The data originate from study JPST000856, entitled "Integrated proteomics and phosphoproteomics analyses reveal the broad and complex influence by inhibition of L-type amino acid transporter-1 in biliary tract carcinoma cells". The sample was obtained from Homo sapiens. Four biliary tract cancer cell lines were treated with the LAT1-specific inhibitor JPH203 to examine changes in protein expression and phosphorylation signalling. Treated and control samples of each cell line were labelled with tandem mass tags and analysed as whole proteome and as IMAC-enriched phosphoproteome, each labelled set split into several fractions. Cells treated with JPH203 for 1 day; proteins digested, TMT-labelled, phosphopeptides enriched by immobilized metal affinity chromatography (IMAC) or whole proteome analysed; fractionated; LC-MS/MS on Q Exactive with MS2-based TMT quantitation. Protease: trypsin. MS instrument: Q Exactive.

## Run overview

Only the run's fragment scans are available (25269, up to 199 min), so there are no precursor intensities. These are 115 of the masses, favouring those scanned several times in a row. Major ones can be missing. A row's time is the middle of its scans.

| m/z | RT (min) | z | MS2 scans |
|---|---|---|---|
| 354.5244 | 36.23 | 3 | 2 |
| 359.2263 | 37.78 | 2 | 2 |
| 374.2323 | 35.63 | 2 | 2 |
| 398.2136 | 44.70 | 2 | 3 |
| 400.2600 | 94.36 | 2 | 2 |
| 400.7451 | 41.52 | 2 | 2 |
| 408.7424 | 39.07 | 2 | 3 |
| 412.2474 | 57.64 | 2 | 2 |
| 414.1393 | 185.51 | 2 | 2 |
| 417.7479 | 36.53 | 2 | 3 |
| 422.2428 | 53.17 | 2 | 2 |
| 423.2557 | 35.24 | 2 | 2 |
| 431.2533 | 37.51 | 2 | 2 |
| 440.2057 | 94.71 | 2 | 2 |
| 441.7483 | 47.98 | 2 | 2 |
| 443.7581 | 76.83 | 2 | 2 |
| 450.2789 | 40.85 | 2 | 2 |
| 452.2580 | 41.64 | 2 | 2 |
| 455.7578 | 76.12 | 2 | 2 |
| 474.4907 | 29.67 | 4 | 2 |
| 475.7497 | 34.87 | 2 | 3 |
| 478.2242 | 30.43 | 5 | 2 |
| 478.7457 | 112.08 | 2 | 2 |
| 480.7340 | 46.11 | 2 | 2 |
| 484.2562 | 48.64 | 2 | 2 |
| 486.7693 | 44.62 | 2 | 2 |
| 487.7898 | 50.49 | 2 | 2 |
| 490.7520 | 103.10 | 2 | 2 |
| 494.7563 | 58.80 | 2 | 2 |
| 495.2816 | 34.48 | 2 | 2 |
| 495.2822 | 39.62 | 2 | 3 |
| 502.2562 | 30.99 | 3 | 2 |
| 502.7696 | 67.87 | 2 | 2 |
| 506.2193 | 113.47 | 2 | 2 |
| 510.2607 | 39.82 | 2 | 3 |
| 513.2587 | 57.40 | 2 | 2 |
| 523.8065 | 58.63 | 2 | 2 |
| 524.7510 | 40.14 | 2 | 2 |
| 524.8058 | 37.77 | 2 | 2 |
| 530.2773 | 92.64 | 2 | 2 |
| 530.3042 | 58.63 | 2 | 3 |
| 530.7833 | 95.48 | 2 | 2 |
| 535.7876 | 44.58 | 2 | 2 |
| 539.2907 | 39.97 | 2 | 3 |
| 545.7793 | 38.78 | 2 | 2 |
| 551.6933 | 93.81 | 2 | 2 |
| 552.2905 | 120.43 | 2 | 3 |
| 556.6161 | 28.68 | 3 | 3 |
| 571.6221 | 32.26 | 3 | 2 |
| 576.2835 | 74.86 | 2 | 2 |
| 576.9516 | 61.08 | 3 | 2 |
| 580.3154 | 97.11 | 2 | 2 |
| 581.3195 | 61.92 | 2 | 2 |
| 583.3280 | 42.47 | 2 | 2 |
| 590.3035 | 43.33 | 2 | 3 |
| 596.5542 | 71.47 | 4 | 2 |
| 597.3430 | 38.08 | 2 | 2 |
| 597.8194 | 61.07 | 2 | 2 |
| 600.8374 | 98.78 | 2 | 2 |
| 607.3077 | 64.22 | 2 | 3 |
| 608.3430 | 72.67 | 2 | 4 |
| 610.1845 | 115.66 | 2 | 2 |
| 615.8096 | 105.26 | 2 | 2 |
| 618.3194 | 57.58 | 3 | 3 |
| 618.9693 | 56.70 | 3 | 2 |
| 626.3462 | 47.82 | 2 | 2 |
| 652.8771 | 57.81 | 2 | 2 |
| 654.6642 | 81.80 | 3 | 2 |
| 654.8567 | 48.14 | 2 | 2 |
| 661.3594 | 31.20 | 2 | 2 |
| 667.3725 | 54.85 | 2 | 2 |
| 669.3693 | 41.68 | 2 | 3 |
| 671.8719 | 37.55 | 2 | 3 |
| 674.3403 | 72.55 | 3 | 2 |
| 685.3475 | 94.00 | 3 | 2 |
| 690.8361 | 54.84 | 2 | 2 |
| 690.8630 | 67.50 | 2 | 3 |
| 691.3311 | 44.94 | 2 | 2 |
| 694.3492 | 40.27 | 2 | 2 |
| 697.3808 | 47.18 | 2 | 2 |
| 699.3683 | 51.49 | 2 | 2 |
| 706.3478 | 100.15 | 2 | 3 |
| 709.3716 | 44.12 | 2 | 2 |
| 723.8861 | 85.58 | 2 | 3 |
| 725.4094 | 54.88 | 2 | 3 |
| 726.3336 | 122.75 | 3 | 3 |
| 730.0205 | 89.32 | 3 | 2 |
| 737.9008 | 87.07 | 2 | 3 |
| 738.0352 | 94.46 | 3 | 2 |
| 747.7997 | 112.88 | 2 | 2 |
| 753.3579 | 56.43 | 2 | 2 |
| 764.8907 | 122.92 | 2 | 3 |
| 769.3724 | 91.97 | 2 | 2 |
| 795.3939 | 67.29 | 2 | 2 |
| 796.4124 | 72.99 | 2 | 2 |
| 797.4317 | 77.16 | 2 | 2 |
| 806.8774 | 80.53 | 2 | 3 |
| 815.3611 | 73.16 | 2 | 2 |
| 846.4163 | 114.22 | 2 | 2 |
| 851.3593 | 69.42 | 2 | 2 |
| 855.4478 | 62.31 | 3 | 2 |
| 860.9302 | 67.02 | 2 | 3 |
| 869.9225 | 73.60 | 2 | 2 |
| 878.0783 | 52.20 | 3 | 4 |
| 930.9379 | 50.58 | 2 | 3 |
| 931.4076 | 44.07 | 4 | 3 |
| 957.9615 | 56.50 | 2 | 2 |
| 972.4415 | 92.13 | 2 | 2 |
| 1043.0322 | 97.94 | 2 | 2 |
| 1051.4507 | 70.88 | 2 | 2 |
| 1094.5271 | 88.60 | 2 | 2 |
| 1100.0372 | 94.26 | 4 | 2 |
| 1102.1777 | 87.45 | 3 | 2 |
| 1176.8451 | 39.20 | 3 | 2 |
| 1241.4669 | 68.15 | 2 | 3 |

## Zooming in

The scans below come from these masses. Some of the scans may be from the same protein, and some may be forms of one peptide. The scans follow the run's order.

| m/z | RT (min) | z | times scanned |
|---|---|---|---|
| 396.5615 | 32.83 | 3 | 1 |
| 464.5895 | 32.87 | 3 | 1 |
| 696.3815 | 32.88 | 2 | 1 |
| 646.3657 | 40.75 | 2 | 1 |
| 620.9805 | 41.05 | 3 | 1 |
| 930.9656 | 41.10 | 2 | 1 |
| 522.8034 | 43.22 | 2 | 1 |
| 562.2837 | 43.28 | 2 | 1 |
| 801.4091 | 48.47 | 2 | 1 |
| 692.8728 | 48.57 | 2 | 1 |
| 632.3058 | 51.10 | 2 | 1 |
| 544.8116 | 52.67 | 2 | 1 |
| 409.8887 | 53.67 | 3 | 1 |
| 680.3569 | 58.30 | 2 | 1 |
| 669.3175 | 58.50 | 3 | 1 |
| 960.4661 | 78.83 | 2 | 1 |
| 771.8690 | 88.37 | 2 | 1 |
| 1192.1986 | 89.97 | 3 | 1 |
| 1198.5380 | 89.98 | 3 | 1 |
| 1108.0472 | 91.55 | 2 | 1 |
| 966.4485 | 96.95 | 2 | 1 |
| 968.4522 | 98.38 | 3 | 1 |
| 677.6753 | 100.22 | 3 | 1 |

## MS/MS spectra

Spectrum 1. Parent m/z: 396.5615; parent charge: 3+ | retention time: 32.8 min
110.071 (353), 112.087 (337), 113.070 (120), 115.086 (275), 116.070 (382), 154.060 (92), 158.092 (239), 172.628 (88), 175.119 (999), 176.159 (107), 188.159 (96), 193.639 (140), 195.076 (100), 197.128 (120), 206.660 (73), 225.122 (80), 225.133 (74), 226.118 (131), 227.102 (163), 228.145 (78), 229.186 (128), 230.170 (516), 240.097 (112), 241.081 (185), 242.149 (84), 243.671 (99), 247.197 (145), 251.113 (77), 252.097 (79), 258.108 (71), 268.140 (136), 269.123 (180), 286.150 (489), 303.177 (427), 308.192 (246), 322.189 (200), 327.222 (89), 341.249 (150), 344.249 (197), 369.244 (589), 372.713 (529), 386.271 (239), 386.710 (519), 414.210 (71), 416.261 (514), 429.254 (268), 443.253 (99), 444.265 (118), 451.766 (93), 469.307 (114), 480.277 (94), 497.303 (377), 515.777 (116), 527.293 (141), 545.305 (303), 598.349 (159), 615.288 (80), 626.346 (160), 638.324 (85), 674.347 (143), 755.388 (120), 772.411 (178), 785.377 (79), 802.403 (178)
Top candidate: [TMT6plex]-RQEELQR, probability 0.99
Fragment annotation: 175.119 -> y(1), 386.710 -> b(4)++, 230.170 -> whole tag, 416.261 -> y(3), 286.150 -> y(2)-NH3, 303.177 -> y(2), 497.303 -> b(2)-NH3, 112.087 -> R-NH3 immonium, 545.305 -> y(4), 386.271 -> b(1), 158.092 -> y(1)-NH3, 322.189 -> b(3)++, 772.411 -> b(4), 802.403 -> y(6), 626.346 -> b(3)-NH3, 674.347 -> y(5), 527.293 -> y(4)-H2O, 193.639 -> b(1)++, 268.140 -> y(6)+++, 755.388 -> b(4)-NH3, 240.097 -> internal QE-H2O, 443.253 -> b(5)++, 242.149 -> internal LQ, 785.377 -> y(6)-NH3, 258.108 -> internal QE

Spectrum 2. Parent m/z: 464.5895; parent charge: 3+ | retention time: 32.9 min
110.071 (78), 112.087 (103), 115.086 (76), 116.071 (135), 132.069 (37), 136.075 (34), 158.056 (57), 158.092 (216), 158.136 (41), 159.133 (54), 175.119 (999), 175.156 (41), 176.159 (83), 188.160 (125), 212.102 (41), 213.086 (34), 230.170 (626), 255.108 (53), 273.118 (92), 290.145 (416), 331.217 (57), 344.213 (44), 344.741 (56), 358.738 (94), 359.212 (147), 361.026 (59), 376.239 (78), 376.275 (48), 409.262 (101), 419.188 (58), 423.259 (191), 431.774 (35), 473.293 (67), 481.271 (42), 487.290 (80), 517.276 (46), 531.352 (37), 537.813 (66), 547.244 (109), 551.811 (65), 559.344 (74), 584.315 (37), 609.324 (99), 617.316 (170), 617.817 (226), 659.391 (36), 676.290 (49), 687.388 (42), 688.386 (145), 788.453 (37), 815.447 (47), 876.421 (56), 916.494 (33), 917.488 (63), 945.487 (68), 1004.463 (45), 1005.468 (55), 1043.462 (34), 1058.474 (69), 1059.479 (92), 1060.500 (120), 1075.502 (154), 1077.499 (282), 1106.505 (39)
Top candidate: [TMT6plex]-EK[TMT6plex]EQEDR, probability 0.99
Fragment annotation: 175.119 -> y(1), 230.170 -> whole tag, 290.145 -> y(2), 158.092 -> y(1)-NH3, 423.259 -> b(3)++, 359.212 -> b(1), 547.244 -> y(4), 112.087 -> R-NH3 immonium, 609.324 -> b(6)++, 358.738 -> b(2)++, 273.118 -> y(2)-NH3, 487.290 -> b(4)++, 551.811 -> b(5)++, 419.188 -> y(3), 331.217 -> a(1), 676.290 -> y(5), 517.276 -> y(6)++

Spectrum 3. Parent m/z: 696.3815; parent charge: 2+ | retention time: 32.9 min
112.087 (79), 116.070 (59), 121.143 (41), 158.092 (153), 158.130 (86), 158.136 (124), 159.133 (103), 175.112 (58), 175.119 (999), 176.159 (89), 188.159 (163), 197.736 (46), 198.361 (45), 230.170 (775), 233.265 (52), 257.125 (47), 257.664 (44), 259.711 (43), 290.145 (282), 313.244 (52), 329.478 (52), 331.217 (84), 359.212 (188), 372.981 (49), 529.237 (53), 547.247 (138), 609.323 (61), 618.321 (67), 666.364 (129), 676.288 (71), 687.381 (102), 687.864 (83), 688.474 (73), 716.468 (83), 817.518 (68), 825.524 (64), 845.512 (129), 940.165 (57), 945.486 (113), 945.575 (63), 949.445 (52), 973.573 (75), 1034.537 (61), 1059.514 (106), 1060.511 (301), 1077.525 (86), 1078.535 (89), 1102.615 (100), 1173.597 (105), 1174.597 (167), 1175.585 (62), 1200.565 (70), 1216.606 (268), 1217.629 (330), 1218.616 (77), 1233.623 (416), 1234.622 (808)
Same neutral mass as scan 2, at another charge and at about the same time. The peaks in common include that scan's b(1), b(6)++, y(1), y(2), y(4) and y(5).
Top candidate: [TMT6plex]-EK[TMT6plex]EQEDR, probability 0.99
Fragment annotation: 175.119 -> y(1), 230.170 -> whole tag, 1217.629 -> b(6), 290.145 -> y(2), 359.212 -> b(1), 158.092 -> y(1)-NH3, 547.247 -> y(4), 845.512 -> b(3), 1102.615 -> b(5), 331.217 -> a(1), 687.864 -> precursor-NH3++, 716.468 -> b(2), 112.087 -> R-NH3 immonium, 973.573 -> b(4), 688.474 -> a(2), 676.288 -> y(5), 817.518 -> a(3), 945.575 -> a(4), 609.323 -> b(6)++, 529.237 -> y(4)-H2O

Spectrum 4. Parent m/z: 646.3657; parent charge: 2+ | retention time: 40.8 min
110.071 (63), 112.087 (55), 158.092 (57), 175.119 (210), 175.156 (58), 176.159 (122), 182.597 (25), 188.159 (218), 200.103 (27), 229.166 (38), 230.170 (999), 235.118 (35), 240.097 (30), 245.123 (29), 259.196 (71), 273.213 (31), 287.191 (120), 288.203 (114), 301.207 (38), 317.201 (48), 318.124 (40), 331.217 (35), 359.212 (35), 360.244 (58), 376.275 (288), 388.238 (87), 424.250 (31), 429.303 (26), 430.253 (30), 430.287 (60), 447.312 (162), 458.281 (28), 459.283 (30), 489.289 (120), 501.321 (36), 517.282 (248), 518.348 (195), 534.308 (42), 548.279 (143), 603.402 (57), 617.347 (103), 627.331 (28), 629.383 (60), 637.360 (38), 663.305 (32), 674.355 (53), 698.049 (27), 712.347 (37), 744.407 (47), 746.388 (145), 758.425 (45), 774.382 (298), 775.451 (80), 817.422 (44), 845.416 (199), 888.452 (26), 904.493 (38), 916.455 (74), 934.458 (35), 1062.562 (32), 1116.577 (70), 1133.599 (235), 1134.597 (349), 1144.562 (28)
Top candidate: [TMT6plex]-GTEQEAAK[TMT6plex], probability 0.99
Fragment annotation: 230.170 -> whole tag, 774.382 -> b(5), 376.275 -> y(1), 517.282 -> b(3), 845.416 -> b(6), 518.348 -> y(3), 447.312 -> y(2), 746.388 -> a(5), 489.289 -> a(3), 287.191 -> b(1), 388.238 -> b(2), 775.451 -> y(5), 916.455 -> b(7), 259.196 -> a(1), 430.287 -> y(2)-NH3, 629.383 -> y(4)-H2O, 360.244 -> a(2), 758.425 -> y(5)-NH3, 817.422 -> a(6), 637.360 -> precursor-H2O++, 904.493 -> y(6), 501.321 -> y(3)-NH3, 627.331 -> b(4)-H2O, 429.303 -> y(2)-H2O

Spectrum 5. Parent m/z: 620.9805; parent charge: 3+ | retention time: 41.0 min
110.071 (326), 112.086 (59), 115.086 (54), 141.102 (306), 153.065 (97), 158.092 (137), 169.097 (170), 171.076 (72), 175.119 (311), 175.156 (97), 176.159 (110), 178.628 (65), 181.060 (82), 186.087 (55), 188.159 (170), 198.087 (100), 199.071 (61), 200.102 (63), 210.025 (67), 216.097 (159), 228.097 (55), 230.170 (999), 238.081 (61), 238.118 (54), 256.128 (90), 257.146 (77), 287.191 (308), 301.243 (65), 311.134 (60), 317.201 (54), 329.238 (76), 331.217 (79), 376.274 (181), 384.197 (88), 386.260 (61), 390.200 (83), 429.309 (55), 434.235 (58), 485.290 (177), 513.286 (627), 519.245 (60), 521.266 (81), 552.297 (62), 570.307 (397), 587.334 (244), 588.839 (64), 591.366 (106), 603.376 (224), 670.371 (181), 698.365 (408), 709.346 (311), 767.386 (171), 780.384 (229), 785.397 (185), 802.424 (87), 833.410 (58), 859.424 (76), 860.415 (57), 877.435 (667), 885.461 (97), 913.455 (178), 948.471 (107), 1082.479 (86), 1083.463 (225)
Top candidate: [TMT6plex]-GPEGQSQAPASTSASTR, probability 0.99
Fragment annotation: 230.170 -> whole tag, 877.435 -> y(9), 513.286 -> b(3), 698.365 -> b(5), 570.307 -> b(4), 175.119 -> y(1), 709.346 -> y(7), 287.191 -> b(1), 141.102 -> internal AP-CO, 780.384 -> y(8), 785.397 -> b(6), 670.371 -> a(5), 913.455 -> b(7), 485.290 -> a(3), 767.386 -> b(6)-H2O, 169.097 -> internal AP, 216.097 -> internal QS, 158.092 -> y(1)-NH3, 948.471 -> y(10), 198.087 -> internal QS-H2O, 885.461 -> a(7), 256.128 -> internal PAS, 521.266 -> y(5), 859.424 -> y(9)-H2O, 200.102 -> internal QA, 552.297 -> b(4)-H2O, 112.086 -> R-NH3 immonium, 434.235 -> y(4), 860.415 -> y(9)-NH3, 186.087 -> internal GQ, 238.118 -> internal PAS-H2O

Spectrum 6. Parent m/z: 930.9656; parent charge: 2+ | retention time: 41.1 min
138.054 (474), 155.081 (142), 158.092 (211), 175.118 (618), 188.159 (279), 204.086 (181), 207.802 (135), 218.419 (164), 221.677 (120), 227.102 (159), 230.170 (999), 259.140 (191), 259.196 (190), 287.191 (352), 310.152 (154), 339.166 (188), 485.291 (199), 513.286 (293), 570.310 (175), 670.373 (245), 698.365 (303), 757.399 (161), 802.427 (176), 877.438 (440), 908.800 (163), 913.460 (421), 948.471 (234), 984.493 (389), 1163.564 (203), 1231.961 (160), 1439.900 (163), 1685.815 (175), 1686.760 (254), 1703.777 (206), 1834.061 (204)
The same neutral mass as scan 5, in a different charge state and at about the same time. Recurring here: scan 5's b(1), b(3), b(4), b(5), b(7), y(1), y(9) and y(10).
Top candidate: [TMT6plex]-GPEGQSQAPASTSASTR, probability 0.90
Fragment annotation: 230.170 -> whole tag, 175.118 -> y(1), 877.438 -> y(9), 913.460 -> b(7), 984.493 -> b(8), 287.191 -> b(1), 698.365 -> b(5), 513.286 -> b(3), 670.373 -> a(5), 948.471 -> y(10), 158.092 -> y(1)-NH3, 1163.564 -> y(12), 485.291 -> a(3), 259.140 -> y(2)-NH3, 259.196 -> a(1), 570.310 -> b(4), 227.102 -> internal PE

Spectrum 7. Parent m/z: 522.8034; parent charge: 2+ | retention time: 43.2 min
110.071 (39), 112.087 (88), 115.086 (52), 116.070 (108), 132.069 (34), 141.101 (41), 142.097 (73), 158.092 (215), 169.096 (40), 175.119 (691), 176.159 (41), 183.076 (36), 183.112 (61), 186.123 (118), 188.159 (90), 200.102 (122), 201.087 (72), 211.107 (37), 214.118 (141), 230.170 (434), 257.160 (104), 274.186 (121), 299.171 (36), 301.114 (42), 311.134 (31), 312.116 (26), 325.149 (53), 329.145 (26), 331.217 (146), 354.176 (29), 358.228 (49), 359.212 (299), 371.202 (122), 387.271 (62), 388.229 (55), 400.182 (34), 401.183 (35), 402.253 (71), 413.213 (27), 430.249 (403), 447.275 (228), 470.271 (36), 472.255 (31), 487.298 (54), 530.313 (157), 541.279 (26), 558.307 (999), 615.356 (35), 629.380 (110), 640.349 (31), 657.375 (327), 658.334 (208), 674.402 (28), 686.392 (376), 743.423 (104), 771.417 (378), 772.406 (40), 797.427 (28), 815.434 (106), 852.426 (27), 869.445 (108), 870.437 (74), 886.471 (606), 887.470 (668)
Top candidate: [TMT6plex]-EAQVNVR, probability 0.99
Fragment annotation: 558.307 -> b(3), 175.119 -> y(1), 230.170 -> whole tag, 430.249 -> b(2), 771.417 -> b(5), 686.392 -> y(6), 657.375 -> b(4), 359.212 -> b(1), 158.092 -> y(1)-NH3, 530.313 -> a(3), 331.217 -> a(1), 214.118 -> internal VN, 200.102 -> internal AQ, 371.202 -> y(3)-NH3, 274.186 -> y(2), 186.123 -> internal VN-CO, 629.380 -> a(4), 743.423 -> a(5), 257.160 -> y(2)-NH3, 112.087 -> R-NH3 immonium, 402.253 -> a(2), 388.229 -> y(3), 487.298 -> y(4), 470.271 -> y(4)-NH3, 299.171 -> internal AQV, 615.356 -> y(5), 640.349 -> b(4)-NH3, 413.213 -> internal AQVN, 541.279 -> b(3)-NH3

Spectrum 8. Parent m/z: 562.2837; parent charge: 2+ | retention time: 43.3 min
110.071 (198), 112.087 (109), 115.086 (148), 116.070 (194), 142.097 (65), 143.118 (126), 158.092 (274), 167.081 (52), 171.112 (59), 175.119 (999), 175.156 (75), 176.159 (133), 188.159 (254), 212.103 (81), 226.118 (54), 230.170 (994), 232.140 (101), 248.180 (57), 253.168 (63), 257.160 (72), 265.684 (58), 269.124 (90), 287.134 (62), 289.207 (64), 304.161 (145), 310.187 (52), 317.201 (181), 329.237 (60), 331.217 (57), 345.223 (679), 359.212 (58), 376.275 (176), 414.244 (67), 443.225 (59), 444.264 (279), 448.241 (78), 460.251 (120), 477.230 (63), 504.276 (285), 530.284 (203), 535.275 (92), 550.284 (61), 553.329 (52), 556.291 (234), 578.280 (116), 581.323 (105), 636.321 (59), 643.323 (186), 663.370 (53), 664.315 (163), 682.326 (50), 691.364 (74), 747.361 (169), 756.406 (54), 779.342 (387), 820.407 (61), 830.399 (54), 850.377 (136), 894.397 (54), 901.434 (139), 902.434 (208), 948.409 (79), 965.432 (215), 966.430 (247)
Top candidate: [TMT6plex]-SC[Carbamidomethyl]TLEER, probability 0.85
Fragment annotation: 175.119 -> y(1), 230.170 -> whole tag, 158.092 -> y(1)-NH3, 317.201 -> b(1), 304.161 -> y(2), 578.280 -> b(3), 112.087 -> R-NH3 immonium, 691.364 -> b(4), 289.207 -> a(1), 477.230 -> b(2), 287.134 -> y(2)-NH3, 820.407 -> b(5), 550.284 -> a(3), 663.370 -> a(4)

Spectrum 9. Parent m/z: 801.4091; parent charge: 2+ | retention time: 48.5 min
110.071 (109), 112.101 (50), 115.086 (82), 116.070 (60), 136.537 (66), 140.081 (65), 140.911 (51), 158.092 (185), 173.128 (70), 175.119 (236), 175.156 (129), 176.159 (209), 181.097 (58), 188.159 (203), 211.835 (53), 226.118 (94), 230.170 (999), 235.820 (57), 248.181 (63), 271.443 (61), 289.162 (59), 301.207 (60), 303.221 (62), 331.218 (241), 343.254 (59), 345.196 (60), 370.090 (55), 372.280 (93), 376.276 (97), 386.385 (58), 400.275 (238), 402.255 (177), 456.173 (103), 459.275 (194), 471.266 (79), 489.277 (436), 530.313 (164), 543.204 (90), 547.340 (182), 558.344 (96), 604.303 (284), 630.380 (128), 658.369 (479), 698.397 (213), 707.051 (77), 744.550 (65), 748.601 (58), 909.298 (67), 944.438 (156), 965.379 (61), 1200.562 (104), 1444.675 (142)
Top candidate: [TMT6plex]-TAGAQPQDDSIGGR, probability 0.99
Fragment annotation: 230.170 -> whole tag, 658.369 -> b(5), 489.277 -> y(5), 604.303 -> y(6), 331.218 -> b(1), 175.119 -> y(1), 459.275 -> b(3), 158.092 -> y(1)-NH3, 402.255 -> b(2), 530.313 -> b(4), 944.438 -> y(9), 630.380 -> a(5), 1200.562 -> b(10), 456.173 -> internal PQDD, 543.204 -> internal PQDDS, 471.266 -> y(5)-H2O, 303.221 -> a(1), 289.162 -> y(3)

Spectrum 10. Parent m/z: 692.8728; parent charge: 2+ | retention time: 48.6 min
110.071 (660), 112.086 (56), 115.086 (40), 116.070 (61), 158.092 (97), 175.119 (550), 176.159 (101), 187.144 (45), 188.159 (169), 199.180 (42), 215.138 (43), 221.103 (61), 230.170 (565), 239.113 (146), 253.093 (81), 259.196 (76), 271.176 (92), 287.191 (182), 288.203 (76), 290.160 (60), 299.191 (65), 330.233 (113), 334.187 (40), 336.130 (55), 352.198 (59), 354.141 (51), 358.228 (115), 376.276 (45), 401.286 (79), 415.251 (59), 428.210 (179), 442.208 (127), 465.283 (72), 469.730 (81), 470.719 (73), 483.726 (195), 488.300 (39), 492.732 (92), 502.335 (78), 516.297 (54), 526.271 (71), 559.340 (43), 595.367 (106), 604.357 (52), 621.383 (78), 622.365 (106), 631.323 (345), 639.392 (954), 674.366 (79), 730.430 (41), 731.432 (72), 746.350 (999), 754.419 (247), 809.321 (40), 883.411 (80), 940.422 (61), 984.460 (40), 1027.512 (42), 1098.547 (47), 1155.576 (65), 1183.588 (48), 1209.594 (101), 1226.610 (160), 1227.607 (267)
Top candidate: [TMT6plex]-GAGTDDHTLIR, probability 0.99
Fragment annotation: 746.350 -> b(6), 639.392 -> y(5), 110.071 -> H immonium, 230.170 -> whole tag, 175.119 -> y(1), 631.323 -> b(5), 754.419 -> y(6), 483.726 -> b(8)-H2O++, 287.191 -> b(1), 239.113 -> internal HT, 442.208 -> b(7)++, 358.228 -> b(2), 330.233 -> a(2), 622.365 -> y(5)-NH3, 158.092 -> y(1)-NH3, 492.732 -> b(8)++, 271.176 -> y(2)-NH3, 253.093 -> internal DH, 883.411 -> b(7), 401.286 -> y(3), 502.335 -> y(4), 621.383 -> y(5)-H2O, 259.196 -> a(1), 288.203 -> y(2), 465.283 -> internal HTLI, 221.103 -> internal HT-H2O, 352.198 -> internal HTL, 415.251 -> b(3), 112.086 -> R-NH3 immonium, 336.130 -> internal DHT-H2O, 516.297 -> b(4), 354.141 -> internal DHT, 1098.547 -> y(10), 187.144 -> internal TL-CO, 215.138 -> internal TL, 1027.512 -> y(9), 334.187 -> internal HTL-H2O, 984.460 -> b(8), 488.300 -> a(4)

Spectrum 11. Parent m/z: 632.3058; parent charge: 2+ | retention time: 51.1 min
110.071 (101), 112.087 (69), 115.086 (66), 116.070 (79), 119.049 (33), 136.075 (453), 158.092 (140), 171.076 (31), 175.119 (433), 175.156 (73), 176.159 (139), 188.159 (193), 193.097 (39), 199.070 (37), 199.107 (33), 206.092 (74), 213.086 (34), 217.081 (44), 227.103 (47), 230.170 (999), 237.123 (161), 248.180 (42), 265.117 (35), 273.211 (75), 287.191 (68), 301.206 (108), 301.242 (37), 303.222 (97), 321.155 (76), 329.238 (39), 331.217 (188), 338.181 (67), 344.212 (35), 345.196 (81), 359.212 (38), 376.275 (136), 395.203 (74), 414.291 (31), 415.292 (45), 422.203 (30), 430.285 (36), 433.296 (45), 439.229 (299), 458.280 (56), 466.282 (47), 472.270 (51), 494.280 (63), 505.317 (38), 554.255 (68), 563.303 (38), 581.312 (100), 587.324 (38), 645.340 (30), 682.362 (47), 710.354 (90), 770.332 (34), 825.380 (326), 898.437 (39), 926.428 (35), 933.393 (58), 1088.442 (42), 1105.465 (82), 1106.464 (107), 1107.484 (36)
Top candidate: [TMT6plex]-TYSEDTYR, probability 0.99
Fragment annotation: 230.170 -> whole tag, 136.075 -> Y immonium, 175.119 -> y(1), 825.380 -> b(5), 439.229 -> y(3), 331.217 -> b(1), 237.123 -> internal TY-CO, 158.092 -> y(1)-NH3, 581.312 -> b(3), 303.222 -> a(1), 710.354 -> b(4), 321.155 -> y(2)-NH3, 112.087 -> R-NH3 immonium, 554.255 -> y(4), 338.181 -> y(2), 494.280 -> b(2), 933.393 -> y(7), 466.282 -> a(2), 682.362 -> a(4), 217.081 -> internal SE, 898.437 -> a(6), 563.303 -> b(3)-H2O, 199.070 -> internal SE-H2O, 265.117 -> internal TY, 926.428 -> b(6), 770.332 -> y(6), 422.203 -> y(3)-NH3

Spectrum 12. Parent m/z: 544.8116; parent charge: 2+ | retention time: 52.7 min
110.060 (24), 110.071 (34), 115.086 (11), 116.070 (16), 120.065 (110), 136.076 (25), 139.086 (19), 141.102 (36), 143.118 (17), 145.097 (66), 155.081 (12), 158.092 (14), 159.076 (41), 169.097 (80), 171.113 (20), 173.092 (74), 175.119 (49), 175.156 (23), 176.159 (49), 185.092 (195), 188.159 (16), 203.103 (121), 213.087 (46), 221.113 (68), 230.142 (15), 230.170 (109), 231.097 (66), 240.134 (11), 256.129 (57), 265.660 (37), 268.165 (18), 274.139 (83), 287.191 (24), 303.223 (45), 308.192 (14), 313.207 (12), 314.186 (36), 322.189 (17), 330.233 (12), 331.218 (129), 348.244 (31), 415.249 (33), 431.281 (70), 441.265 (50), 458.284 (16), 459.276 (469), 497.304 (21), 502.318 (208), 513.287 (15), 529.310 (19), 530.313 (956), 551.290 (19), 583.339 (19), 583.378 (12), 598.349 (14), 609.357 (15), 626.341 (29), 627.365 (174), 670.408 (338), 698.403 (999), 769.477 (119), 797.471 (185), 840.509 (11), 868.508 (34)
Top candidate: [TMT6plex]-TQAPAVATT, probability 0.99
Fragment annotation: 698.403 -> b(5), 530.313 -> b(3), 459.276 -> b(2), 670.408 -> a(5), 502.318 -> a(3), 797.471 -> b(6), 627.365 -> b(4), 331.218 -> b(1), 203.103 -> y(2)-H2O, 769.477 -> a(6), 120.065 -> y(1), 230.170 -> whole tag, 274.139 -> y(3)-H2O, 169.097 -> internal AP, 173.092 -> internal AT, 431.281 -> a(2), 221.113 -> y(2), 145.097 -> internal AT-CO, 441.265 -> b(2)-H2O, 303.223 -> a(1), 141.102 -> internal AP-CO, 868.508 -> b(7), 171.113 -> internal AV, 268.165 -> internal PAV, 143.118 -> internal AV-CO, 609.357 -> b(4)-H2O, 513.287 -> b(3)-NH3, 155.081 -> internal AT-H2O, 240.134 -> internal APA, 840.509 -> a(7)

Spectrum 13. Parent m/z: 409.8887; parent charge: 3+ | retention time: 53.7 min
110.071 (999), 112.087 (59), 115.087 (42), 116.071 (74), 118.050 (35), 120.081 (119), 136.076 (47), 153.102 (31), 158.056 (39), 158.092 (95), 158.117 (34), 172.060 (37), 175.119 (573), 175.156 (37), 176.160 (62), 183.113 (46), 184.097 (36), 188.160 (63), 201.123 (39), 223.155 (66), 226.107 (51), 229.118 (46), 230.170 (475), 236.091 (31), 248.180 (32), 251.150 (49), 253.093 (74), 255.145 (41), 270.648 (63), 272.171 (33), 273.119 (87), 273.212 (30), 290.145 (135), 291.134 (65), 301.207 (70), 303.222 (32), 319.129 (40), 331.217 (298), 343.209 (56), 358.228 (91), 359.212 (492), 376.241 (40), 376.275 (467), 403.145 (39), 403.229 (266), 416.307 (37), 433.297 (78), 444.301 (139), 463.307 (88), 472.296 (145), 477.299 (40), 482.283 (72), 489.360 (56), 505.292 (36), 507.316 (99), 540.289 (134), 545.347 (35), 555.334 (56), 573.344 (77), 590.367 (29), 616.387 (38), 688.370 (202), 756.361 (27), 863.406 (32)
Top candidate: [TMT6plex]-EITDHLDR, probability 0.99
Fragment annotation: 110.071 -> H immonium, 175.119 -> y(1), 359.212 -> b(1), 230.170 -> whole tag, 331.217 -> a(1), 403.229 -> y(3), 688.370 -> b(4), 472.296 -> b(2), 444.301 -> a(2), 290.145 -> y(2), 540.289 -> y(4), 158.092 -> y(1)-NH3, 273.119 -> y(2)-NH3, 573.344 -> b(3), 253.093 -> internal DH, 223.155 -> internal HL-CO, 270.648 -> y(4)++, 112.087 -> R-NH3 immonium, 555.334 -> b(3)-H2O, 251.150 -> internal HL, 229.118 -> internal LD, 201.123 -> internal LD-CO, 545.347 -> a(3), 756.361 -> y(6)

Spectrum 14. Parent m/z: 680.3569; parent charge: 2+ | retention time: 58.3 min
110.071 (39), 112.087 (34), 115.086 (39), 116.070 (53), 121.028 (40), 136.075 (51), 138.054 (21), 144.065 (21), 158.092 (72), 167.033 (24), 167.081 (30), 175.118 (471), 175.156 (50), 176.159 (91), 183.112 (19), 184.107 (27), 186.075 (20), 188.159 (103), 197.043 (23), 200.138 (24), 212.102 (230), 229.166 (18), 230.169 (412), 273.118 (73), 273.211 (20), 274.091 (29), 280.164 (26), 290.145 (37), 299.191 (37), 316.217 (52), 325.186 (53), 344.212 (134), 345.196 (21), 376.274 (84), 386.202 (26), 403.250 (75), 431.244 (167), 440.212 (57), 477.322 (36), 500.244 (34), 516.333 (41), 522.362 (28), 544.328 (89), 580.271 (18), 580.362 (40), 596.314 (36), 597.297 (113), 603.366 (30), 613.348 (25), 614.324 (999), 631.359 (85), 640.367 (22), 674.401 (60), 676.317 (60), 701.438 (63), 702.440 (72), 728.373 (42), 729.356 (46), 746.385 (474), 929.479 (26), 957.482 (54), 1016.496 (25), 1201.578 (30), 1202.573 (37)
Top candidate: [TMT6plex]-NSLSDPNIDR, probability 0.99
Fragment annotation: 614.324 -> y(5), 746.385 -> b(5), 175.118 -> y(1), 230.169 -> whole tag, 212.102 -> internal PN, 431.244 -> b(2), 344.212 -> b(1), 597.297 -> y(5)-NH3, 544.328 -> b(3), 631.359 -> b(4), 403.250 -> a(2), 273.118 -> y(2)-NH3, 158.092 -> y(1)-NH3, 440.212 -> internal DPNI, 957.482 -> b(7), 325.186 -> internal PNI, 316.217 -> a(1), 729.356 -> y(6), 728.373 -> b(5)-H2O, 516.333 -> a(3), 290.145 -> y(2), 596.314 -> y(5)-H2O, 500.244 -> y(4)-NH3, 112.087 -> R-NH3 immonium, 603.366 -> a(4), 184.107 -> internal PN-CO, 386.202 -> y(3)-NH3, 1016.496 -> y(9), 613.348 -> b(4)-H2O

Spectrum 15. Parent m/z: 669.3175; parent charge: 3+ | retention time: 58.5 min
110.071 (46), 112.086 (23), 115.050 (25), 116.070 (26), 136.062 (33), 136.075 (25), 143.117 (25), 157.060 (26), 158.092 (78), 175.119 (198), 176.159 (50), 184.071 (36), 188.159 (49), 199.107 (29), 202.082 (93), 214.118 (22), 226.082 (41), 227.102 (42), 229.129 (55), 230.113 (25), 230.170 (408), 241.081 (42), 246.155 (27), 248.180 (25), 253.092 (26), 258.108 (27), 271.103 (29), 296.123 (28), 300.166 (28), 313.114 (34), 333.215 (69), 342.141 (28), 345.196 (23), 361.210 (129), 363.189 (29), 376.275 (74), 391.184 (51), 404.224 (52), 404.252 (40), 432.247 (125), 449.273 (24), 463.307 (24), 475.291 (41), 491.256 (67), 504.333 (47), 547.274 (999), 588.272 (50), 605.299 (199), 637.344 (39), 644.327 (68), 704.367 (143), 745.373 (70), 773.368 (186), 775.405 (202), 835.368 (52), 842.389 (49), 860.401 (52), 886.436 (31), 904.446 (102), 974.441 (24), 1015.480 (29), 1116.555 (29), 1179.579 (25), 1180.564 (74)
Top candidate: [TMT6plex]-MADPESNQEAVNSSAAR, probability 0.99
Fragment annotation: 547.274 -> b(3), 230.170 -> whole tag, 775.405 -> y(8), 605.299 -> y(6), 175.119 -> y(1), 773.368 -> b(5), 704.367 -> y(7), 361.210 -> b(1), 432.247 -> b(2), 904.446 -> y(9), 202.082 -> internal SN, 158.092 -> y(1)-NH3, 745.373 -> a(5), 333.215 -> a(1), 644.327 -> b(4), 491.256 -> y(5), 229.129 -> y(2)-NH3, 860.401 -> b(6), 404.224 -> y(4), 588.272 -> y(6)-NH3, 842.389 -> b(6)-H2O, 227.102 -> internal PE, 404.252 -> a(2), 184.071 -> internal SN-H2O, 886.436 -> y(9)-H2O, 1015.480 -> y(10)-NH3, 199.107 -> internal PE-CO, 300.166 -> y(3)-NH3, 258.108 -> internal QE, 246.155 -> y(2), 230.113 -> internal SAA, 974.441 -> b(7), 112.086 -> R-NH3 immonium, 214.118 -> internal VN

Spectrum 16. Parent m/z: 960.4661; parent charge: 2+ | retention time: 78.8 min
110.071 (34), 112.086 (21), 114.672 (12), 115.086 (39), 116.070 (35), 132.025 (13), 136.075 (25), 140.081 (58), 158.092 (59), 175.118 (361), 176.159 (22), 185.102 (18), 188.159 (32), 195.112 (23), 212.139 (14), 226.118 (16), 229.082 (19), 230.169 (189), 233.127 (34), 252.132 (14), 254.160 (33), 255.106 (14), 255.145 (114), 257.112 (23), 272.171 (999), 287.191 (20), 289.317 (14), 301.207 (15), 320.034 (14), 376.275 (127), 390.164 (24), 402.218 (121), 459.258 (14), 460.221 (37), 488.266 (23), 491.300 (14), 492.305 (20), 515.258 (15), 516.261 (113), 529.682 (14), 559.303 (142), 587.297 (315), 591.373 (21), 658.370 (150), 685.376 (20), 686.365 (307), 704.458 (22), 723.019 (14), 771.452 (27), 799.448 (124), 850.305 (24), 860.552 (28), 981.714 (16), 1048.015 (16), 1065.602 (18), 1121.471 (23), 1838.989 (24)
Top candidate: [TMT6plex]-GDNAVIPYETDEDPR, probability 0.99
Fragment annotation: 272.171 -> y(2), 175.118 -> y(1), 587.297 -> b(4), 686.365 -> b(5), 230.169 -> whole tag, 658.370 -> a(5), 559.303 -> a(4), 799.448 -> b(6), 402.218 -> b(2), 255.145 -> y(2)-NH3, 516.261 -> b(3), 158.092 -> y(1)-NH3, 254.160 -> y(2)-H2O, 771.452 -> a(6), 136.075 -> Y immonium, 390.164 -> internal PYE, 488.266 -> a(3), 1121.471 -> y(9), 112.086 -> R-NH3 immonium, 287.191 -> b(1)

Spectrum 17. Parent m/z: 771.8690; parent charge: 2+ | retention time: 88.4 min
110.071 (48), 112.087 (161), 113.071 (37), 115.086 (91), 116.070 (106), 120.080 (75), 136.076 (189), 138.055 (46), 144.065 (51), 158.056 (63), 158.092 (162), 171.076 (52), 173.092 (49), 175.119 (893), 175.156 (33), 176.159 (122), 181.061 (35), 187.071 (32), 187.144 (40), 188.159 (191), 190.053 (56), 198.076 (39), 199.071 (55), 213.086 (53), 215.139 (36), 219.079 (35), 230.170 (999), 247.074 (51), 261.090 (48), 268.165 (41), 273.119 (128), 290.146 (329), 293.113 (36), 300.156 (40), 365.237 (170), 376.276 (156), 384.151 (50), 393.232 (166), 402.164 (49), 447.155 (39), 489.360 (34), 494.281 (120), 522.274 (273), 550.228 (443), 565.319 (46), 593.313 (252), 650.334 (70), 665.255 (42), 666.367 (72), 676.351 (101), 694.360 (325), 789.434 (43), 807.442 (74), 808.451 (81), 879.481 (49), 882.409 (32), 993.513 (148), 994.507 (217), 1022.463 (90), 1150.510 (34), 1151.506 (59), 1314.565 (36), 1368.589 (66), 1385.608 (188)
Top candidate: [TMT6plex]-YEATIADMEDR, probability 0.99
Fragment annotation: 230.170 -> whole tag, 175.119 -> y(1), 550.228 -> y(4), 290.146 -> y(2), 694.360 -> b(4), 522.274 -> b(2), 593.313 -> b(3), 136.076 -> Y immonium, 365.237 -> a(1), 393.232 -> b(1), 158.092 -> y(1)-NH3, 112.087 -> R-NH3 immonium, 993.513 -> b(7), 273.119 -> y(2)-NH3, 494.281 -> a(2), 676.351 -> b(4)-H2O, 807.442 -> b(5), 666.367 -> a(4), 247.074 -> internal DM, 173.092 -> internal AT, 402.164 -> y(3)-NH3, 261.090 -> internal ME, 565.319 -> a(3), 789.434 -> b(5)-H2O, 665.255 -> y(5), 187.144 -> internal TI-CO, 300.156 -> internal IAD, 447.155 -> internal ADME, 215.139 -> internal TI, 219.079 -> internal DM-CO, 1150.510 -> y(10), 187.071 -> internal AD

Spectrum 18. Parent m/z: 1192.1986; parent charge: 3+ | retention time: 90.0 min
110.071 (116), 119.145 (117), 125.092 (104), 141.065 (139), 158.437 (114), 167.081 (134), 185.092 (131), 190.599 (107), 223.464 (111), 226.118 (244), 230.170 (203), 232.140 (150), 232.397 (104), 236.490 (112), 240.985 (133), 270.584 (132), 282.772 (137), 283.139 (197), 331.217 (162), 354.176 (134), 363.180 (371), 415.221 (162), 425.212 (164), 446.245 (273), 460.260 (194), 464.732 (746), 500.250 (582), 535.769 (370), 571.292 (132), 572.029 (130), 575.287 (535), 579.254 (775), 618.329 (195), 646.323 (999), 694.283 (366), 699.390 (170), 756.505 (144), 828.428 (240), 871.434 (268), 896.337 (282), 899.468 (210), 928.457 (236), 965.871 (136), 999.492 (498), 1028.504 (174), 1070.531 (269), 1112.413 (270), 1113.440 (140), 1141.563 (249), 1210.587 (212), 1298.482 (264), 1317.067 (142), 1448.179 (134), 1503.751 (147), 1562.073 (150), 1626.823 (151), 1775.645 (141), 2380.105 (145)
Top candidate: [TMT6plex]-TDEAPQGAAASSSVAGAVGMTTSGESESDDSEMGR, probability 0.90
Fragment annotation: 646.323 -> b(4), 579.254 -> y(5), 575.287 -> b(3), 999.492 -> b(8), 363.180 -> y(3), 694.283 -> y(6), 896.337 -> y(8), 446.245 -> b(2), 1112.413 -> y(10), 1070.531 -> b(9), 871.434 -> b(6), 1298.482 -> y(12), 1141.563 -> b(10), 226.118 -> internal PQ, 928.457 -> b(7), 1210.587 -> b(11)-H2O, 230.170 -> whole tag, 283.139 -> internal PQG, 618.329 -> a(4), 425.212 -> internal PQGAA, 331.217 -> b(1), 232.140 -> y(2), 354.176 -> internal APQG

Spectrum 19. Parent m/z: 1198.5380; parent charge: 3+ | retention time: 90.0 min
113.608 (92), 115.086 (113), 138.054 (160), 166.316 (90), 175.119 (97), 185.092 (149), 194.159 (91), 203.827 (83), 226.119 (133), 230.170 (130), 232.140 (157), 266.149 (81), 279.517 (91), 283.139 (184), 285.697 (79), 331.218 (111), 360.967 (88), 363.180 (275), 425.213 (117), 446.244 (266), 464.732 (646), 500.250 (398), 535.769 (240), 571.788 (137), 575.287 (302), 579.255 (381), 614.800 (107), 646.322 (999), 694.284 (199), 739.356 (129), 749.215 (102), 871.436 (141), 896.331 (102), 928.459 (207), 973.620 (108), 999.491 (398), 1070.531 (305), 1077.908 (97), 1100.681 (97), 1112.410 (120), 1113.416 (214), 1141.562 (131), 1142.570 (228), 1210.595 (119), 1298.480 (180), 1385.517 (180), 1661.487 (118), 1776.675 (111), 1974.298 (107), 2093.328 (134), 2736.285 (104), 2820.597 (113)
Top candidate: [TMT6plex]-TDEAPQGAAASSSVAGAVGM[Oxidation]TTSGESESDDSEMGR isolated at M+3, probability 0.90
Fragment annotation: 646.322 -> b(4), 999.491 -> b(8), 579.255 -> y(5), 1070.531 -> b(9), 575.287 -> b(3), 363.180 -> y(3), 446.244 -> b(2), 1142.570 -> b(10) isotope, 1113.416 -> y(10) isotope, 928.459 -> b(7), 694.284 -> y(6), 283.139 -> internal PQG, 1298.480 -> y(12), 1385.517 -> y(13), 232.140 -> y(2), 871.436 -> b(6), 226.119 -> internal PQ, 1141.562 -> b(10), 230.170 -> whole tag, 1112.410 -> y(10), 1210.595 -> b(11)-H2O, 425.213 -> internal PQGAA, 331.218 -> b(1), 896.331 -> y(8), 175.119 -> y(1)

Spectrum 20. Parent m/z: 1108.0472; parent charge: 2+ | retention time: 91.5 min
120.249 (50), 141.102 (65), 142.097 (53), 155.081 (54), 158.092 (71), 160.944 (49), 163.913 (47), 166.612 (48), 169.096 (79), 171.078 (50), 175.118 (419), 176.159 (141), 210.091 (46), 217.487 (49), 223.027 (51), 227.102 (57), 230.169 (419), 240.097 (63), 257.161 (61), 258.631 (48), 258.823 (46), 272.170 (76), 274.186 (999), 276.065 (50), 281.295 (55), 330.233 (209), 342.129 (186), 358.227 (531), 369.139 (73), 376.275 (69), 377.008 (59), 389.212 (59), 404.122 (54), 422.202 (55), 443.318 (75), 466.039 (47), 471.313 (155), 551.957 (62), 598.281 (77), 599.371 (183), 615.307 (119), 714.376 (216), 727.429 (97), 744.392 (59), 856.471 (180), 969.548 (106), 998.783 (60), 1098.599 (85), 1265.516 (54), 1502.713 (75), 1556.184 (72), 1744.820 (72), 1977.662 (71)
Top candidate: [TMT6plex]-QIQQELEQC[Carbamidomethyl]DVPEDVR, probability 0.99
Fragment annotation: 274.186 -> y(2), 358.227 -> b(1), 175.118 -> y(1), 230.169 -> whole tag, 714.376 -> y(6), 330.233 -> a(1), 342.129 -> internal PED, 599.371 -> b(3), 856.471 -> b(5), 471.313 -> b(2), 615.307 -> y(5), 969.548 -> b(6), 727.429 -> b(4), 1098.599 -> b(7), 598.281 -> y(5)-NH3, 443.318 -> a(2), 158.092 -> y(1)-NH3, 257.161 -> y(2)-NH3, 389.212 -> y(3), 227.102 -> internal PE, 404.122 -> internal QC[Carbamidomethyl]D, 276.065 -> internal C[Carbamidomethyl]D

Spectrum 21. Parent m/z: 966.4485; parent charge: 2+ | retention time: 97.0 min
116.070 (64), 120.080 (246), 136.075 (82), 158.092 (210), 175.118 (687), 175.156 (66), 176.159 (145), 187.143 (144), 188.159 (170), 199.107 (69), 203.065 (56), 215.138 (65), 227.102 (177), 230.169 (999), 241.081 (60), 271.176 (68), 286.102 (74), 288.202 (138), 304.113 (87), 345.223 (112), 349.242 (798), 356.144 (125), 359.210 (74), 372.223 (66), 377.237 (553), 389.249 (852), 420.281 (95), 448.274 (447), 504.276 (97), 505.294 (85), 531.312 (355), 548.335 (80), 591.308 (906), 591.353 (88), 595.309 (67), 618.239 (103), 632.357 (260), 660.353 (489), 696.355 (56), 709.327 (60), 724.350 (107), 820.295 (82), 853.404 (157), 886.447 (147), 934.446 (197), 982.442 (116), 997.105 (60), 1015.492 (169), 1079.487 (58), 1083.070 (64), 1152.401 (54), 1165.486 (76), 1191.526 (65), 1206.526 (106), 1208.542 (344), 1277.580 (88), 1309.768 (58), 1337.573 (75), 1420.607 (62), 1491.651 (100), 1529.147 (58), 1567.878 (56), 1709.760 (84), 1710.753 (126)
Top candidate: [TMT6plex]-FAM[Oxidation]EPEEFDSDTLR, probability 0.99
Fragment annotation: 230.169 -> whole tag, 591.308 -> y(5), 389.249 -> y(3), 349.242 -> a(1), 175.118 -> y(1), 377.237 -> b(1), 660.353 -> b(4)-CH4SO, 448.274 -> b(2), 531.312 -> b(3)-CH4SO, 1208.542 -> y(10), 120.080 -> F immonium, 158.092 -> y(1)-NH3, 934.446 -> precursor-CH4SO++, 227.102 -> internal EP, 1015.492 -> b(7)-CH4SO, 853.404 -> y(7), 886.447 -> b(6)-CH4SO, 187.143 -> internal TL-CO, 288.202 -> y(2), 356.144 -> internal EPE, 982.442 -> y(8), 724.350 -> b(4), 618.239 -> internal PEEFD, 1491.651 -> y(13)-CH4SO, 504.276 -> y(4), 420.281 -> a(2), 1277.580 -> b(9)-CH4SO, 304.113 -> internal SDT, 1337.573 -> y(11), 286.102 -> internal SDT-H2O, 199.107 -> internal EP-CO, 271.176 -> y(2)-NH3, 595.309 -> b(3), 372.223 -> y(3)-NH3, 215.138 -> internal TL, 1079.487 -> b(7), 696.355 -> a(4), 203.065 -> internal DS

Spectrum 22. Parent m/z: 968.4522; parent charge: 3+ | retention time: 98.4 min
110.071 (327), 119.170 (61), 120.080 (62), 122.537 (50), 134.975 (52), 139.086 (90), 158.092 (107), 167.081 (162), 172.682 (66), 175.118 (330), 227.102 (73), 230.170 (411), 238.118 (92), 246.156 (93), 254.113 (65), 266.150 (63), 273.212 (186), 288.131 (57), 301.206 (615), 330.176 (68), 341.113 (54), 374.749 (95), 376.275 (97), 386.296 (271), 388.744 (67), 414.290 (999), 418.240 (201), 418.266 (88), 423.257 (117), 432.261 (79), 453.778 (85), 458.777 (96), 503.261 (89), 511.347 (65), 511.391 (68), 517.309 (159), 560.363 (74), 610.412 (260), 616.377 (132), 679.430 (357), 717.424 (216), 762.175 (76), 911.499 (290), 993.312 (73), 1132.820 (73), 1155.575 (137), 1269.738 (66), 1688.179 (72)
Top candidate: [TMT6plex]-AIPVS[Phospho]PSAVEEDEDEDGHTVVATAR, probability 0.95
Fragment annotation: 414.290 -> b(2), 301.206 -> b(1), 230.170 -> whole tag, 679.430 -> b(5)-H3PO4, 175.118 -> y(1), 110.071 -> H immonium, 911.499 -> y(9), 386.296 -> a(2), 610.412 -> b(4), 717.424 -> y(7), 418.240 -> y(4), 273.212 -> a(1), 517.309 -> y(5), 1155.575 -> y(11), 616.377 -> y(6), 158.092 -> y(1)-NH3, 246.156 -> y(2), 330.176 -> y(3)-NH3, 511.347 -> b(3)

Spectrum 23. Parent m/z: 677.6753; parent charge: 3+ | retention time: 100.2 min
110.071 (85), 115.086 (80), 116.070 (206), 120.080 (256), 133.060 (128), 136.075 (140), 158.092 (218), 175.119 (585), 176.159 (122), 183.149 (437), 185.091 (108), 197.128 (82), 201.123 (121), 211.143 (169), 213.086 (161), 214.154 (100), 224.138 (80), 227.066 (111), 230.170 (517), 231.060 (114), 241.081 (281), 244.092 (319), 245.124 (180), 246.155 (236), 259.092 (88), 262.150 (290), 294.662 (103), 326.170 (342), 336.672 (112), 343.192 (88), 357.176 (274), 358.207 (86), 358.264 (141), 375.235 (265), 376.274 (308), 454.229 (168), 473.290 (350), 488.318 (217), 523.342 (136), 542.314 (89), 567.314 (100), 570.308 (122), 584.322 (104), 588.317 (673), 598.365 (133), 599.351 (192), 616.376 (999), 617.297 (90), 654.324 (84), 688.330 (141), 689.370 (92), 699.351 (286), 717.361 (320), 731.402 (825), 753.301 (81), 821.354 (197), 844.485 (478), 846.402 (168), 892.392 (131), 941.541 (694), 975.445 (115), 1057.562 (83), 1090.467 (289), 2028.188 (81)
Top candidate: K[TMT6plex]DDEEEDPLDQLISR, probability 0.98
Fragment annotation: 616.376 -> y(5), 731.402 -> y(6), 941.541 -> y(8), 588.317 -> b(3), 175.119 -> y(1), 230.170 -> whole tag, 844.485 -> y(7), 183.149 -> internal PL-CO, 473.290 -> b(2), 326.170 -> internal DPL, 717.361 -> b(4), 244.092 -> internal DQ, 262.150 -> y(2), 1090.467 -> b(7), 699.351 -> b(4)-H2O, 241.081 -> internal EE-H2O, 357.176 -> internal LDQ, 375.235 -> y(3), 158.092 -> y(1)-NH3, 488.318 -> y(4), 599.351 -> y(5)-NH3, 245.124 -> y(2)-NH3, 211.143 -> internal PL, 846.402 -> b(5), 454.229 -> internal PLDQ, 213.086 -> internal DP, 598.365 -> y(5)-H2O, 570.308 -> b(3)-H2O, 201.123 -> internal IS, 975.445 -> b(6), 231.060 -> internal DD, 185.091 -> internal DP-CO, 294.662 -> b(3)++, 567.314 -> internal PLDQL, 689.370 -> a(4), 259.092 -> internal EE, 358.207 -> y(3)-NH3

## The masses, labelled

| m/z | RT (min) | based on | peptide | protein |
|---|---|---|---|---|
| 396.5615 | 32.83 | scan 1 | [TMT6plex]-RQEELQR | COA4 (or a close relative) |
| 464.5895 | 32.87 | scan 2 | [TMT6plex]-EK[TMT6plex]EQEDR | CTTN |
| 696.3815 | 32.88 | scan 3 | [TMT6plex]-EK[TMT6plex]EQEDR | CTTN |
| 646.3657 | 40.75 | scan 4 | [TMT6plex]-GTEQEAAK[TMT6plex] | THRAP3 |
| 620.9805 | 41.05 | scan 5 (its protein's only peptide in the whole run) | [TMT6plex]-GPEGQSQAPASTSASTR | AKAP13 (rests on one peptide) |
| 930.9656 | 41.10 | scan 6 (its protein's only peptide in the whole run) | [TMT6plex]-GPEGQSQAPASTSASTR | AKAP13 (rests on one peptide) |
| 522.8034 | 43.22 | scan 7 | [TMT6plex]-EAQVNVR | THRAP3 |
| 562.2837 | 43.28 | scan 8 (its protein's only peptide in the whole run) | [TMT6plex]-SC[Carbamidomethyl]TLEER | PMM1 (rests on one peptide) |
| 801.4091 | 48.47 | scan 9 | [TMT6plex]-TAGAQPQDDSIGGR | TRIP12 |
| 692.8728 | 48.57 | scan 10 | [TMT6plex]-GAGTDDHTLIR | ANXA5 |
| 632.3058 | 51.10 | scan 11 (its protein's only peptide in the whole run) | [TMT6plex]-TYSEDTYR | NR2C2 (rests on one peptide) |
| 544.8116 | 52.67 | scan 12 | [TMT6plex]-TQAPAVATT | RPS2 |
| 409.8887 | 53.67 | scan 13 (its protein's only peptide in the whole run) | [TMT6plex]-EITDHLDR | NOTCH3 (rests on one peptide) |
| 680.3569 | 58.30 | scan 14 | [TMT6plex]-NSLSDPNIDR | ARHGAP35 |
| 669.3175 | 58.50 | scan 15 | [TMT6plex]-MADPESNQEAVNSSAAR | TRIP12 |
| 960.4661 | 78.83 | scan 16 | [TMT6plex]-GDNAVIPYETDEDPR | ARHGAP35 |
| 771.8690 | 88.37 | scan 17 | [TMT6plex]-YEATIADMEDR | MYH14 |
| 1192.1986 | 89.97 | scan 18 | [TMT6plex]-TDEAPQGAAASSSVAGAVGMTTSGESESDDSEMGR | a variant or close relative of TRIP12 |
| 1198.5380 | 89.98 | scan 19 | [TMT6plex]-TDEAPQGAAASSSVAGAVGM[Oxidation]TTSGESESDDSEMGR isolated at M+3 | a variant or close relative of TRIP12 |
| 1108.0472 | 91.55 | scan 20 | [TMT6plex]-QIQQELEQC[Carbamidomethyl]DVPEDVR | NOB1 |
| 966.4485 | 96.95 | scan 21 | [TMT6plex]-FAM[Oxidation]EPEEFDSDTLR | PDIA4 |
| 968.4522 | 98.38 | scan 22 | [TMT6plex]-AIPVS[Phospho]PSAVEEDEDEDGHTVVATAR | TJP1 |
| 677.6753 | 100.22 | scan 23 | K[TMT6plex]DDEEEDPLDQLISR | COA4 |

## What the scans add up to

- Scans 1 and 23: 2 peptides of Cytochrome c oxidase assembly factor 4 homolog, mitochondrial (COA4, Q9NYJ1). These scans cover residues 17-31 and 72-78 of its 87 residues. 1 of the peptides could also come from a close relative.
- Scans 4 and 7: 2 peptides of Thyroid hormone receptor-associated protein 3 (THRAP3, Q9Y2W1). These scans cover residues 566-572 and 661-668 of its 955 residues.
- Scans 9, 15, 18 and 19: 3 peptides of E3 ubiquitin-protein ligase TRIP12 (TRIP12, Q14669) or of its close relatives.
- Scans 14 and 16: 2 peptides of Rho GTPase-activating protein 35 (ARHGAP35, Q9NRY4). These scans cover residues 588-597 and 1200-1214 of its 1499 residues.